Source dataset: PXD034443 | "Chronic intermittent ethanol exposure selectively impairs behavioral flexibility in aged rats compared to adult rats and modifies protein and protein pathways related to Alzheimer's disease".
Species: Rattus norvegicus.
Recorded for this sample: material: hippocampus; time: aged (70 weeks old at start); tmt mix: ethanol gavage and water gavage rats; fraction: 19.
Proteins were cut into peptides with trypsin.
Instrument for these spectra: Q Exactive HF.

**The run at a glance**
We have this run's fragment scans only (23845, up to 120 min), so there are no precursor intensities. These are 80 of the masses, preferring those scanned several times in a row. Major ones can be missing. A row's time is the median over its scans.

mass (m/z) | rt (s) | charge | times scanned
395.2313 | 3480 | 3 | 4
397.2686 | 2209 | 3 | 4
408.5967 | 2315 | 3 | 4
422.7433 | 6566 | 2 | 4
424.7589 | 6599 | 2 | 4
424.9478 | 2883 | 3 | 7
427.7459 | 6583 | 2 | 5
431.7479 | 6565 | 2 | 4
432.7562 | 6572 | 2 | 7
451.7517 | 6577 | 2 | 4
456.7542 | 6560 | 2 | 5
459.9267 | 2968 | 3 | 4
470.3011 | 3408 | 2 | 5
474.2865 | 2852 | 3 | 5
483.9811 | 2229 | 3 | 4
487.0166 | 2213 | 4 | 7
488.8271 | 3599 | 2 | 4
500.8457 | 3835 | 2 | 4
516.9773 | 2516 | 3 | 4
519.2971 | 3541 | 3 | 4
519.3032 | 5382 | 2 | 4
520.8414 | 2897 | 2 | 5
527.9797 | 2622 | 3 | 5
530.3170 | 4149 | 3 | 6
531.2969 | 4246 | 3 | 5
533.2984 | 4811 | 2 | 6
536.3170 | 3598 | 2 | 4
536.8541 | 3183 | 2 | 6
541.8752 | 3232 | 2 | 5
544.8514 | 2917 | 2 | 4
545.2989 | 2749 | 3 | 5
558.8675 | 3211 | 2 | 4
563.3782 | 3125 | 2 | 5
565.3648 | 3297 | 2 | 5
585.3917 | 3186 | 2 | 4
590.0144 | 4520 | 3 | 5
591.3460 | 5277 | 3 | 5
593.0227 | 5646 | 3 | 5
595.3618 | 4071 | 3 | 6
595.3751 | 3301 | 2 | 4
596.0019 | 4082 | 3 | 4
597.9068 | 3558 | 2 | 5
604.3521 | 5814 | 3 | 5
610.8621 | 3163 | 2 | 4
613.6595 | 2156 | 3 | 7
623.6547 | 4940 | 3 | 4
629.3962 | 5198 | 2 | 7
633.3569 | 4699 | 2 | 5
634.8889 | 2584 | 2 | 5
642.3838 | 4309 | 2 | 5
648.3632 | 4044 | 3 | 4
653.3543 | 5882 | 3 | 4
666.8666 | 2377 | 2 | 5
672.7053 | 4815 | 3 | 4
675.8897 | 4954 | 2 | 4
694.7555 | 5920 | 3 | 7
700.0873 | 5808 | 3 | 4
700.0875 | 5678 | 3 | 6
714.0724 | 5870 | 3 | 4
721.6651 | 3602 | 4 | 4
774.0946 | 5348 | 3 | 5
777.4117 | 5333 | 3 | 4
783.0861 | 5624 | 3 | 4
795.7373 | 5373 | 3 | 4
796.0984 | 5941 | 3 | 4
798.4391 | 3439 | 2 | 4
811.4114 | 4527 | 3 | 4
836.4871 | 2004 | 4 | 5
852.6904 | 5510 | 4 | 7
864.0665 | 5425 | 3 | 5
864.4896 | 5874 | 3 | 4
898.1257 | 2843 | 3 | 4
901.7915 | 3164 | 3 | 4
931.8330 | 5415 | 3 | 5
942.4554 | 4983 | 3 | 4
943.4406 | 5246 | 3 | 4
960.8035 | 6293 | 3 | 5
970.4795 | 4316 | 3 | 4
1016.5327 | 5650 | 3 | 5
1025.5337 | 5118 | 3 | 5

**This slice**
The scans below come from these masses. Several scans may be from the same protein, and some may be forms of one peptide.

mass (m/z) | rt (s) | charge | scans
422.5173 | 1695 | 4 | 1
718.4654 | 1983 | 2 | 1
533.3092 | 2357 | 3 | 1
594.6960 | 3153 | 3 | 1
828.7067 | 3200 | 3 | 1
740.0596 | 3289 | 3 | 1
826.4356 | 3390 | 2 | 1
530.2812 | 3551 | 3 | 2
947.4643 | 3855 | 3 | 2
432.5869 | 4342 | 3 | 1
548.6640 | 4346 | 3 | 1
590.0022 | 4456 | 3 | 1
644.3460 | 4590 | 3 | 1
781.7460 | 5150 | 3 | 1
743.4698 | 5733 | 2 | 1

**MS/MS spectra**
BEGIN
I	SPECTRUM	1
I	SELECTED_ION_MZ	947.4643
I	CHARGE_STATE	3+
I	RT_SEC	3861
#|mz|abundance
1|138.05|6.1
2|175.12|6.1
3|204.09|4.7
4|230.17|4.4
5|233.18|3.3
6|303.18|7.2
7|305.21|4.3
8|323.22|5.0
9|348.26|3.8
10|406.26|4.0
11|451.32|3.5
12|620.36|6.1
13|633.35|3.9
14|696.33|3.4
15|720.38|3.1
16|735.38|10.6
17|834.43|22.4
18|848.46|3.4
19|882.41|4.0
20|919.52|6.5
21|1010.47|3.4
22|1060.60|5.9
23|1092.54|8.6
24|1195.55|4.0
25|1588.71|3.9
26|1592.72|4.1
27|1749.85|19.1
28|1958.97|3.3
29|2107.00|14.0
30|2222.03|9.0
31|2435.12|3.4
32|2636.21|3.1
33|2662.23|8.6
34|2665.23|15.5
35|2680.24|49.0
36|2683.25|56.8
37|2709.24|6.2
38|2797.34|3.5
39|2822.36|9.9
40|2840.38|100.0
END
What each peak is: none
Suggested sequence: unidentified

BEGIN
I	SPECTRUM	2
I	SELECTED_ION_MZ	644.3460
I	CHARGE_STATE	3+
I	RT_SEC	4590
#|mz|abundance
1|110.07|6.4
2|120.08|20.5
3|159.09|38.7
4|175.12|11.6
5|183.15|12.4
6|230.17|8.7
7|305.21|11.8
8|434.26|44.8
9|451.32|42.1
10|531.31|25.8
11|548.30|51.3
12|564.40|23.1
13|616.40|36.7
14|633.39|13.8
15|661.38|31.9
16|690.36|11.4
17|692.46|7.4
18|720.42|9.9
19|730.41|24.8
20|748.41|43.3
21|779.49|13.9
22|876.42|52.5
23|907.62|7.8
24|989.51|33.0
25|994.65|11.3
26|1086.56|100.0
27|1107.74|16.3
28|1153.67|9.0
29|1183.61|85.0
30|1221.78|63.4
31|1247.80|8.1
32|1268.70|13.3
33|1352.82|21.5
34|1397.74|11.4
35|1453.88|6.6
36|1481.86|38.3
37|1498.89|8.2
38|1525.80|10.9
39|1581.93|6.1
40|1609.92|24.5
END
What each peak is: 175.12 (y1) | 690.36 (y5) | 876.42 (y7) | 989.51 (y8) | 1086.56 (y9) | 1183.61 (y10) | 434.26 (b1) | 548.30 (b2) | 661.38 (b3) | 748.41 (b4) | 730.41 (b4-H2O) | 633.39 (a3) | 720.42 (a4) | 305.21 (tag ion)
Suggested sequence: (+304.21)-ENLSPPLGEC(+57.02)LLER
Estimated confidence: 99%
Other contenders: none in contention
From: Prothrombin (F2, P18292)
Another precursor seems to contribute: (+304.21)-K(+304.21)GISLNMEQWSQLK(+304.21) (4+), giving 451.32 (y1) | 564.40 (y2) | 692.46 (y3) | 779.49 (y4) | 907.62 (b3) | 994.65 (b4) | 1107.74 (b5) | 1221.78 (b6) | 1352.82 (b7) | 1481.86 (b8) | 1609.92 (b9)

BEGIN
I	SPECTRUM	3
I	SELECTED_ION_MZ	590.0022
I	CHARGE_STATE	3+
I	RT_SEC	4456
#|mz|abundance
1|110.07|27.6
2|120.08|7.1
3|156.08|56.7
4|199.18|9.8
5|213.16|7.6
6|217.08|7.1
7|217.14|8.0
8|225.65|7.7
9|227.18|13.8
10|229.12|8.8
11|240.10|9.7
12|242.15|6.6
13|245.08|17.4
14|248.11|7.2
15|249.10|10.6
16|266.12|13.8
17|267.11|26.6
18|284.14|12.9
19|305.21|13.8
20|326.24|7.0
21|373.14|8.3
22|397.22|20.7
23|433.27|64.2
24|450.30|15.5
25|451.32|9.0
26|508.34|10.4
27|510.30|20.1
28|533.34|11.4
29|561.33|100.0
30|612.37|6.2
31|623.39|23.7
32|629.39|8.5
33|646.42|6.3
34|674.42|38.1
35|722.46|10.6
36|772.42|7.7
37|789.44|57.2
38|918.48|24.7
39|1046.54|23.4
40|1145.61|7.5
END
What each peak is: 156.08 (y1) | 284.14 (y2) | 397.22 (y3) | 510.30 (y4) | 623.39 (y5) | 722.46 (y6) | 433.27 (b1) | 561.33 (b2) | 674.42 (b3) | 789.44 (b4) | 918.48 (b5) | 1046.54 (b6) | 1145.61 (b7) | 266.12 (y2-H2O) | 267.11 (y2-NH3) | 772.42 (b4-NH3) | 533.34 (a2) | 646.42 (a3) | 199.18 (internal LL-CO) | 213.16 (internal VL) | 217.08 (internal DE-CO) | 227.18 (internal LL) | 229.12 (internal LD) | 242.15 (internal QL) | 245.08 (internal DE) | 326.24 (internal VLL) | 373.14 (internal DEQ) | 110.07 (H immonium) | 305.21 (tag ion)
Suggested sequence: (+304.21)-QQLDEQVLLLQH
Estimated confidence: 99%
Other contenders: none in contention
From: Paralemmin A kinase anchor protein (Pakap, A0A8I6A5A3)

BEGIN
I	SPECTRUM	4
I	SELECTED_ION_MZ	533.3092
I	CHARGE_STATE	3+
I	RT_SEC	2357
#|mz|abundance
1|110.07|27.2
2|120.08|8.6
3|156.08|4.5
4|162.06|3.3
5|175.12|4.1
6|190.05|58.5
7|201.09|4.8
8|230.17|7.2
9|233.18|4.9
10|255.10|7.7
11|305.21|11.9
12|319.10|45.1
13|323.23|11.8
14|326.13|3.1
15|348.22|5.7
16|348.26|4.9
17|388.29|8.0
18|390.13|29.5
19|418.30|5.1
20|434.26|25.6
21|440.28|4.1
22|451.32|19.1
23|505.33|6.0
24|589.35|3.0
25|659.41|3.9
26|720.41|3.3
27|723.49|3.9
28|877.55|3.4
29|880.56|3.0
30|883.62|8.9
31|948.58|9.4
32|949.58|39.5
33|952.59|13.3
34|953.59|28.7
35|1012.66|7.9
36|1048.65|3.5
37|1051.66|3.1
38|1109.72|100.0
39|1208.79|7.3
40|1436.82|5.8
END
What each peak is: 451.32 (y1) | 883.62 (y2) | 1012.66 (y3) | 1109.72 (y4) | 1208.79 (y5) | 190.05 (b1) | 319.10 (b2) | 390.13 (b3) | 255.10 (b2-CH4SO) | 326.13 (b3-CH4SO) | 162.06 (a1) | 201.09 (internal EA) | 659.41 (internal PEK(+304.21)) | 305.21 (tag ion)
Suggested sequence: (+42.01)-M(+15.99)EAVPEK(+304.21)K(+304.21)
Estimated confidence: 99%
Other contenders: none in contention
From: Large ribosomal subunit protein uL30 (Rpl7, P05426)

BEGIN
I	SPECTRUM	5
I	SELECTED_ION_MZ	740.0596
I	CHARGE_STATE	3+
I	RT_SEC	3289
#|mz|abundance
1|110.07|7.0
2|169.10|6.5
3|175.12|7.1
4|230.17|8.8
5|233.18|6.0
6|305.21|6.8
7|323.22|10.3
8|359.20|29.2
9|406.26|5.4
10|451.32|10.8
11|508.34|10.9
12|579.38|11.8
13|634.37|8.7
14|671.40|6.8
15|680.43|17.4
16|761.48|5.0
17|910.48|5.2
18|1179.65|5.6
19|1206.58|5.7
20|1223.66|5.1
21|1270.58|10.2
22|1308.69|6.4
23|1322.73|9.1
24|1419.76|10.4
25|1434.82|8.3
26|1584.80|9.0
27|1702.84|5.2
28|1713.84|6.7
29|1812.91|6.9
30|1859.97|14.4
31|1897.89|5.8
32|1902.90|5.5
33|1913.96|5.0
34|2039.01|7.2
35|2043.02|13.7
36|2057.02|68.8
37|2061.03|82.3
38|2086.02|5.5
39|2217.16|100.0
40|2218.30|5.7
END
What each peak is: 175.12 (y1) | 359.20 (y3) | 1179.65 (y7) | 1308.69 (y8) | 1584.80 (y10) | 1713.84 (y11) | 1812.91 (y12) | 406.26 (b1) | 634.37 (b3) | 910.48 (b5) | 1859.97 (b10) | 305.21 (tag ion)
Suggested sequence: (+304.21)-TVEFEEC(+57.02)IK(+304.21)DSPR
Estimated confidence: 99%
Other contenders: none in contention
From: Arf-GAP with coiled-coil, ANK repeat and PH domain-containing protein (Acap3, A0A8I6A5L6)

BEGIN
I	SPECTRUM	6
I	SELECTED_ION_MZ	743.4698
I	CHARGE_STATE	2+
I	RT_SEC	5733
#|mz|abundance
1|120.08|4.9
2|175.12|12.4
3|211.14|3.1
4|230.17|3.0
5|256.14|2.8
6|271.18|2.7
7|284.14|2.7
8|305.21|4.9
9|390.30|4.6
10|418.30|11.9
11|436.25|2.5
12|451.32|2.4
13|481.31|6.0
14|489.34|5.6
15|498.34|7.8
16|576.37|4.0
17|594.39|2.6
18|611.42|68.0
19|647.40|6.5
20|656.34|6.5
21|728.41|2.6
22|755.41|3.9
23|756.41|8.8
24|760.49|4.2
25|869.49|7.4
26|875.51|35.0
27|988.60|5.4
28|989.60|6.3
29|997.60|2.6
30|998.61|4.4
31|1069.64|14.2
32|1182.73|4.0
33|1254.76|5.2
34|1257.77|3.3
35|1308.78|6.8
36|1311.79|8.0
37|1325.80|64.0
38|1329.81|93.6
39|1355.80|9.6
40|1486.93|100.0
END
What each peak is: 175.12 (y1) | 498.34 (y4) | 611.42 (y5) | 997.60 (y9) | 418.30 (b1) | 489.34 (b2) | 576.37 (b3) | 647.40 (b4) | 760.49 (b5) | 875.51 (b6) | 988.60 (b7) | 271.18 (y2-NH3) | 481.31 (y4-NH3) | 594.39 (y5-NH3) | 390.30 (a1) | 305.21 (tag ion) | 989.60 (b7 M+1)
Suggested sequence: (+304.21)-LASALDLPLLR
Estimated confidence: 99%
Other contenders: none in contention
From: WASH complex subunit 5 (Washc5, A0A8I6AFP0)

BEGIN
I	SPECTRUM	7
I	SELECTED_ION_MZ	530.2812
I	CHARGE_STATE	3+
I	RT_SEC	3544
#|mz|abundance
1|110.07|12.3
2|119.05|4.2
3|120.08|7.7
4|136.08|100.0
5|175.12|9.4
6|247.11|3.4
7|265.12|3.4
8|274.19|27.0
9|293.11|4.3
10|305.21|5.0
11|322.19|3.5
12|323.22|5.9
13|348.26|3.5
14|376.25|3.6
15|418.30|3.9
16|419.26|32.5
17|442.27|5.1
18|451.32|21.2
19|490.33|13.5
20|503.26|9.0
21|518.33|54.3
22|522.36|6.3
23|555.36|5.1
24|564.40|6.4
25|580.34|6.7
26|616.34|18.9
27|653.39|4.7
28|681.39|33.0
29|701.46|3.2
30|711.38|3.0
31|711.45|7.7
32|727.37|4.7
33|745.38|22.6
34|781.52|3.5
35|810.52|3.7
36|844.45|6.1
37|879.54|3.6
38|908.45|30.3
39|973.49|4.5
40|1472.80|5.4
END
What each peak is: 175.12 (y1) | 274.19 (y2) | 503.26 (y4) | 616.34 (y5) | 745.38 (y6) | 908.45 (y7) | 419.26 (b1) | 518.33 (b2) | 681.39 (b3) | 844.45 (b4) | 973.49 (b5) | 727.37 (y6-H2O) | 490.33 (a2) | 653.39 (a3) | 265.12 (internal YE-CO) | 293.11 (internal YE) | 136.08 (Y immonium) | 305.21 (tag ion)
Suggested sequence: (+304.21)-NVYYELNDVR
Estimated confidence: 99%
Other contenders: none in contention
From: Enhancer trap locus 4 (Etl4, A0A8I6GEH8)

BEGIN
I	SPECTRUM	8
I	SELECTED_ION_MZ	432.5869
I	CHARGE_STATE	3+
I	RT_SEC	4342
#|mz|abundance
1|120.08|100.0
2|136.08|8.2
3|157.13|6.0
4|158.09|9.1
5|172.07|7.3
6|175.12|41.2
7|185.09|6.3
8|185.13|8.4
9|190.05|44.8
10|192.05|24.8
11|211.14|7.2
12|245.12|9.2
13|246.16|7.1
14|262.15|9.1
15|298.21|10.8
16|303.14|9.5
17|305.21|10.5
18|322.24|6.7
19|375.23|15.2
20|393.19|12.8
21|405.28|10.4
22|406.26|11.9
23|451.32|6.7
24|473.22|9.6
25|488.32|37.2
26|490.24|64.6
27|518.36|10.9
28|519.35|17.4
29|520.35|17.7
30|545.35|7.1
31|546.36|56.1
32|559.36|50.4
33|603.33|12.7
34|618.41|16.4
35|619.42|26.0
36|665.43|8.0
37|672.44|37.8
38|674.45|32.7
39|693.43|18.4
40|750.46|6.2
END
What each peak is: 175.12 (y1) | 393.19 (y3) | 490.24 (y4) | 603.33 (y5) | 546.36 (b2) | 693.43 (b3) | 158.09 (y1-NH3) | 473.22 (y4-NH3) | 405.28 (a1) | 518.36 (a2) | 665.43 (a3) | 185.09 (internal PS) | 211.14 (internal LP) | 120.08 (F immonium) | 305.21 (tag ion)
Suggested sequence: (+304.21)-QLFLPSMR
Estimated confidence: 98%
Other contenders: none in contention
From: Guanine nucleotide exchange factor MSS4 (Rabif, Q08326)

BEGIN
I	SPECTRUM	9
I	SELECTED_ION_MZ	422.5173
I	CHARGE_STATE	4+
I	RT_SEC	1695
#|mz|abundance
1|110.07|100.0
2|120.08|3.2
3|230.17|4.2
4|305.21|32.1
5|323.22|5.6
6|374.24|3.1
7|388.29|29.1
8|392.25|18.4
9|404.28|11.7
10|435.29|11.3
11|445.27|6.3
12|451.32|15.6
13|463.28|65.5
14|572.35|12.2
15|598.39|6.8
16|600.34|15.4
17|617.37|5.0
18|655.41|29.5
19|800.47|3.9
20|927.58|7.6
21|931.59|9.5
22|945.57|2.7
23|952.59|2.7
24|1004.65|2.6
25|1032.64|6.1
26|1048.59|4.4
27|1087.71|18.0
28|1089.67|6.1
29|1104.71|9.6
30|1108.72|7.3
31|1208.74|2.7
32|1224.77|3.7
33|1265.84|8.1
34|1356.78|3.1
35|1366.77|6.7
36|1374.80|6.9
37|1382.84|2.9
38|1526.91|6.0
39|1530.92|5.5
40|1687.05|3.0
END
What each peak is: 451.32 (y1) | 598.39 (y2) | 655.41 (y3) | 1087.71 (y4) | 1224.77 (y5) | 392.25 (b1) | 463.28 (b2) | 600.34 (b3) | 1032.64 (b4) | 1089.67 (b5) | 445.27 (b2-H2O) | 435.29 (a2) | 572.35 (a3) | 1004.65 (a4) | 1687.05 (parent) | 110.07 (H immonium) | 120.08 (F immonium) | 305.21 (tag ion)
Suggested sequence: (+304.21)-SAHK(+304.21)GFK(+304.21)
Estimated confidence: 99%
Other contenders: none in contention
From: Myelin basic protein (Mbp, P02688)

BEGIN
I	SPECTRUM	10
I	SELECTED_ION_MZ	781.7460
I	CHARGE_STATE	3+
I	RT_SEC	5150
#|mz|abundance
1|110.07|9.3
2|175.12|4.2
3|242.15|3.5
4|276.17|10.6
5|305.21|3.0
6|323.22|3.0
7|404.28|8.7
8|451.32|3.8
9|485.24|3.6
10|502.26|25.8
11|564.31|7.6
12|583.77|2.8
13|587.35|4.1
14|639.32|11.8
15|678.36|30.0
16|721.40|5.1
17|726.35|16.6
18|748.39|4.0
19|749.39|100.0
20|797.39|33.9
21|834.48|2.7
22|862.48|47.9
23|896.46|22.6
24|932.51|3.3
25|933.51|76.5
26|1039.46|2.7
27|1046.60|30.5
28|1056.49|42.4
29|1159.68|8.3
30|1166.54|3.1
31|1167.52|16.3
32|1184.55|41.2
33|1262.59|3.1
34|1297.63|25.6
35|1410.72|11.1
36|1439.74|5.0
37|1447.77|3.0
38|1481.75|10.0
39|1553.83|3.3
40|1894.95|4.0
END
What each peak is: 175.12 (y1) | 276.17 (y2) | 502.26 (y4) | 639.32 (y5) | 726.35 (y6) | 797.39 (y7) | 896.46 (y8) | 1056.49 (y9) | 1184.55 (y10) | 1297.63 (y11) | 1410.72 (y12) | 1481.75 (y13) | 404.28 (b1) | 564.31 (b2) | 678.36 (b3) | 749.39 (b4) | 862.48 (b5) | 933.51 (b6) | 1046.60 (b7) | 1159.68 (b8) | 1447.77 (b10) | 485.24 (y4-NH3) | 1039.46 (y9-NH3) | 1166.54 (y10-H2O) | 1167.52 (y10-NH3) | 583.77 (y10-H2O++) | 721.40 (a4) | 834.48 (a5) | 242.15 (internal LQ) | 110.07 (H immonium) | 305.21 (tag ion)
Suggested sequence: (+304.21)-VC(+57.02)NALALLQC(+57.02)VASHPETR
Estimated confidence: 99%
Other contenders: none in contention
From: CCR4-NOT transcription complex subunit 9 (Cnot9, Q5PQL2)

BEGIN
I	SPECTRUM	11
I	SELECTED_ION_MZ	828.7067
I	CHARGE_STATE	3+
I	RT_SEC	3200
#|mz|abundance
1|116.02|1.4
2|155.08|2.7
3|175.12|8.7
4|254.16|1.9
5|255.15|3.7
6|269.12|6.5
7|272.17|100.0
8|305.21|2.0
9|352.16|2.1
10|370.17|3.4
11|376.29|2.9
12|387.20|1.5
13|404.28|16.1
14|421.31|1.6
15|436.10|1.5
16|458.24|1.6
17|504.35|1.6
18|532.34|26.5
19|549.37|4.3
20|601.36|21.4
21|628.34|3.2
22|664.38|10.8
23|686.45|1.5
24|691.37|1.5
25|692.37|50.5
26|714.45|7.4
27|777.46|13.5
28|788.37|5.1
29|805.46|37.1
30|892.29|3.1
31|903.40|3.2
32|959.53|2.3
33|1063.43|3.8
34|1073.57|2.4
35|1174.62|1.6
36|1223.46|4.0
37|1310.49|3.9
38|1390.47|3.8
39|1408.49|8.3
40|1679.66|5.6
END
What each peak is: 175.12 (y1) | 272.17 (y2) | 387.20 (y3) | 458.24 (y4) | 628.34 (y6) | 788.37 (y7) | 903.40 (y8) | 1063.43 (y9) | 1223.46 (y10) | 1310.49 (y11) | 1679.66 (y15) | 404.28 (b1) | 532.34 (b2) | 692.37 (b3) | 805.46 (b4) | 959.53 (b6) | 1073.57 (b7) | 1174.62 (b8) | 254.16 (y2-H2O) | 255.15 (y2-NH3) | 370.17 (y3-NH3) | 376.29 (a1) | 504.35 (a2) | 664.38 (a3) | 777.46 (a4) | 155.08 (internal PG) | 269.12 (internal PGN) | 436.10 (internal C(+57.02)C(+57.02)D) | 305.21 (tag ion)
Suggested sequence: (+304.21)-VQC(+57.02)IPGNTSC(+57.02)C(+57.02)DC(+57.02)GLADPR
Estimated confidence: 99%
Other contenders: none in contention
From: Arf-GAP with coiled-coil, ANK repeat and PH domain-containing protein 2 (Acap2, Q5FVC7)

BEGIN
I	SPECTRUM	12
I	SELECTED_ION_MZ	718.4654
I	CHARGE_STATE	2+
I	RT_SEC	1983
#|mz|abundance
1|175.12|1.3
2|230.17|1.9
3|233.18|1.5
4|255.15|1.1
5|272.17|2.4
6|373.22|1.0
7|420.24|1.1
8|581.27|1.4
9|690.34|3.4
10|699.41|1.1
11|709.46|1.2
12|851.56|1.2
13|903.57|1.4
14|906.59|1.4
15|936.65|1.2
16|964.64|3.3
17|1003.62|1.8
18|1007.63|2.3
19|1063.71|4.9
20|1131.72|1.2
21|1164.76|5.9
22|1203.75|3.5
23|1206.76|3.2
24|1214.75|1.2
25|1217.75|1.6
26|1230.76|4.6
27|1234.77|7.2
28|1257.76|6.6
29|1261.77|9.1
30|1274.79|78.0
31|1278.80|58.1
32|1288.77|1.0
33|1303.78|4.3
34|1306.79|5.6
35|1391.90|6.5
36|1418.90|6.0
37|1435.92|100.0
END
What each peak is: 175.12 (y1) | 272.17 (y2) | 373.22 (y3) | 699.41 (y6) | 851.56 (b2) | 964.64 (b3) | 1063.71 (b4) | 1164.76 (b5) | 255.15 (y2-NH3) | 936.65 (a3) | 709.46 (parent-H2O++) | 1435.92 (parent)
Suggested sequence: (+304.21)-K(+304.21)NIVTPR
Estimated confidence: 90%
Other contenders: none in contention
From: Myelin basic protein (Mbp, P02688)

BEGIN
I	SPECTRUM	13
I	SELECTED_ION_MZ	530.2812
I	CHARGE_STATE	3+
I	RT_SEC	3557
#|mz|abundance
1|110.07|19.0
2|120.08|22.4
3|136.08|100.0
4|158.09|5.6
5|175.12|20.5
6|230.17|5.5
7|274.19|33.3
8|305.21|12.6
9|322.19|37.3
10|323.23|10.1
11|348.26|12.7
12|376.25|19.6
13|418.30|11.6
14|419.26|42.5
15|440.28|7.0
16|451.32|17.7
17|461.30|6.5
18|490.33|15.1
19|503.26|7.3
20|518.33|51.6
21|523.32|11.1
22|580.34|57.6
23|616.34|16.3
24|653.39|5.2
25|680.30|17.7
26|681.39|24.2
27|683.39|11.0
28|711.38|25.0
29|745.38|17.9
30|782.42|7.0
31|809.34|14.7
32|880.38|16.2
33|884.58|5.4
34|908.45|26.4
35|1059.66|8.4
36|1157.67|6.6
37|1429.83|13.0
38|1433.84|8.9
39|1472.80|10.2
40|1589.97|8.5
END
Same precursor as scan 7 and at about the same time. The peaks in common include that scan's b2, b3, y1, y2, y4, y5, y6 and y7.
What each peak is: 175.12 (y1) | 274.19 (y2) | 503.26 (y4) | 616.34 (y5) | 745.38 (y6) | 908.45 (y7) | 419.26 (b1) | 518.33 (b2) | 681.39 (b3) | 158.09 (y1-NH3) | 490.33 (a2) | 653.39 (a3) | 136.08 (Y immonium) | 305.21 (tag ion)
Suggested sequence: (+304.21)-NVYYELNDVR
Estimated confidence: 99%
Other contenders: none in contention
From: Enhancer trap locus 4 (Etl4, A0A8I6GEH8)

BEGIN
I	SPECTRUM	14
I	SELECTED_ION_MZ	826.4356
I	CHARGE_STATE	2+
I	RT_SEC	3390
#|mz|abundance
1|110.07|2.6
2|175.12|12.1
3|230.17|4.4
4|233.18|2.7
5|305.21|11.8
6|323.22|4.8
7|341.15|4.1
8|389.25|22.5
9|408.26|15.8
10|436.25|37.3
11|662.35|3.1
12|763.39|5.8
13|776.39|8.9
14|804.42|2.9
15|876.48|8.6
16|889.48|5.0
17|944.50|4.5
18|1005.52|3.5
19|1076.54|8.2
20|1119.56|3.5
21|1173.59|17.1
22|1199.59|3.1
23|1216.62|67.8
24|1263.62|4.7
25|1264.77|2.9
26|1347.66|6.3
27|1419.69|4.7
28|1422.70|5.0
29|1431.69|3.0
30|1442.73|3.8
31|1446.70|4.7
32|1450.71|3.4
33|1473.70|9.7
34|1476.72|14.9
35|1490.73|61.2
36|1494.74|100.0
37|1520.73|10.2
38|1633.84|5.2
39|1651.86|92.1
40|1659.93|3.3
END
What each peak is: 175.12 (y1) | 389.25 (y3) | 662.35 (y6) | 763.39 (y7) | 876.48 (y8) | 1005.52 (y9) | 1119.56 (y10) | 1216.62 (y11) | 436.25 (b1) | 776.39 (b4) | 889.48 (b5) | 1263.62 (b9) | 1199.59 (y11-NH3) | 408.26 (a1) | 1651.86 (parent) | 341.15 (internal PNE) | 305.21 (tag ion)
Suggested sequence: (+304.21)-MPNEITSADTIR
Estimated confidence: 99%
Other contenders: none in contention
From: Enhancer trap locus 4 (Etl4, A0A8I6GEH8)

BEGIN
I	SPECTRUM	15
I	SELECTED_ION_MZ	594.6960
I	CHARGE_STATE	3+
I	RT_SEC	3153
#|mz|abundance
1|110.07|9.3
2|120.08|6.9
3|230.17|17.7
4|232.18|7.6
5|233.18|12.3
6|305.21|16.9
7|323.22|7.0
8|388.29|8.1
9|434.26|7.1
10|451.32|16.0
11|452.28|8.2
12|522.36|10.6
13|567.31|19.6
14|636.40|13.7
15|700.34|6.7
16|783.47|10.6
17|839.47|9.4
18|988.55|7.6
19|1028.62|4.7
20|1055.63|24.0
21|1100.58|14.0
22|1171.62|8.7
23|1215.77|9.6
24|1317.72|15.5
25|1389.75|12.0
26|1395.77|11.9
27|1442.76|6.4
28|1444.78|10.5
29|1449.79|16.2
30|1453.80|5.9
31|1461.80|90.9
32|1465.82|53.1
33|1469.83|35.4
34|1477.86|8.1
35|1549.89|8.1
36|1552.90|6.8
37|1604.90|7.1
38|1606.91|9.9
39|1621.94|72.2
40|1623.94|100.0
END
What each peak is: 451.32 (y1) | 522.36 (y2) | 636.40 (y3) | 783.47 (y4) | 1215.77 (y5) | 452.28 (b1) | 567.31 (b2) | 120.08 (F immonium) | 305.21 (tag ion)
Suggested sequence: (+304.21)-FDK(+304.21)FNAK(+304.21)
Estimated confidence: 90%
Other contenders: none in contention
From: AMP deaminase 2 (Ampd2, Q02356)

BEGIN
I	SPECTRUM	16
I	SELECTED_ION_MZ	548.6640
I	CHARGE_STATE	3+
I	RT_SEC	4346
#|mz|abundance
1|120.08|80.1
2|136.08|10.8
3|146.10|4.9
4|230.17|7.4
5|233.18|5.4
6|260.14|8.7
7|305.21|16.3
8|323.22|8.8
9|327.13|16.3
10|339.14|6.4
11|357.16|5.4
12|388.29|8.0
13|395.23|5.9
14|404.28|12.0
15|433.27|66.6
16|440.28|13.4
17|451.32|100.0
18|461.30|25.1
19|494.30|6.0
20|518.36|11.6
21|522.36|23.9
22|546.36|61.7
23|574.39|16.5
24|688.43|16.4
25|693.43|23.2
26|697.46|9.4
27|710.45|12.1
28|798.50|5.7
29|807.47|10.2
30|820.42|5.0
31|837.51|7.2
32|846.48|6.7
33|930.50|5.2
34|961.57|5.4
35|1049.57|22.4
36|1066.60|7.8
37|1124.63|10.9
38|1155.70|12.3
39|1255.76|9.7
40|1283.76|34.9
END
What each peak is: 451.32 (y1) | 697.46 (y3) | 837.51 (y5) | 433.27 (b1) | 546.36 (b2) | 693.43 (b3) | 807.47 (b4) | 846.48 (b5-H2O) | 930.50 (b6-NH3) | 518.36 (a2) | 120.08 (F immonium) | 305.21 (tag ion)
Suggested sequence: (+304.21)-QIFNGT(-18.01)FVK(+304.21)
Estimated confidence: 55%
Other contenders: none in contention
From: Large ribosomal subunit protein uL30 (Rpl7, P05426), if the peptide is right

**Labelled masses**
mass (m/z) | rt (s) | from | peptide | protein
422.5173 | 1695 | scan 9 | (+304.21)-SAHK(+304.21)GFK(+304.21) | Mbp
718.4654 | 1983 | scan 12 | (+304.21)-K(+304.21)NIVTPR | Mbp
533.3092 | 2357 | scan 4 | (+42.01)-M(+15.99)EAVPEK(+304.21)K(+304.21) | Rpl7
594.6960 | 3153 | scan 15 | (+304.21)-FDK(+304.21)FNAK(+304.21) | Ampd2
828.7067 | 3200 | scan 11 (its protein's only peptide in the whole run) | (+304.21)-VQC(+57.02)IPGNTSC(+57.02)C(+57.02)DC(+57.02)GLADPR | Acap2 (rests on one peptide)
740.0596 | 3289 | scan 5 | (+304.21)-TVEFEEC(+57.02)IK(+304.21)DSPR | Acap3
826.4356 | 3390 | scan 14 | (+304.21)-MPNEITSADTIR | Etl4
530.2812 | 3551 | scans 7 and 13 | (+304.21)-NVYYELNDVR | Etl4
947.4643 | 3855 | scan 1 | unknown | -
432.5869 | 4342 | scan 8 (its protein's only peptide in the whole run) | (+304.21)-QLFLPSMR | Rabif (rests on one peptide)
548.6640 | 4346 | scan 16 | (+304.21)-QIFNGT(-18.01)FVK(+304.21) (uncertain) | Rpl7, if the peptide is right
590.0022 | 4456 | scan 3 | (+304.21)-QQLDEQVLLLQH | Pakap
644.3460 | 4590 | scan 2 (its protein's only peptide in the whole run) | (+304.21)-ENLSPPLGEC(+57.02)LLER | F2 (rests on one peptide)
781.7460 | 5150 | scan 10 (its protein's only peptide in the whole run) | (+304.21)-VC(+57.02)NALALLQC(+57.02)VASHPETR | Cnot9 (rests on one peptide)
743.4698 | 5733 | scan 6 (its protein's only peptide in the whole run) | (+304.21)-LASALDLPLLR | Washc5 (rests on one peptide)

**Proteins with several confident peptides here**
- Scans 7, 13 and 14: 2 peptides of Enhancer trap locus 4 (Etl4, A0A8I6GEH8). These scans cover residues 252-263 and 294-303 of its 1992 residues.
- Scans 9 and 12: 2 peptides of Myelin basic protein (Mbp, P02688). These scans cover residues 115-121 and 160-166 of its 195 residues.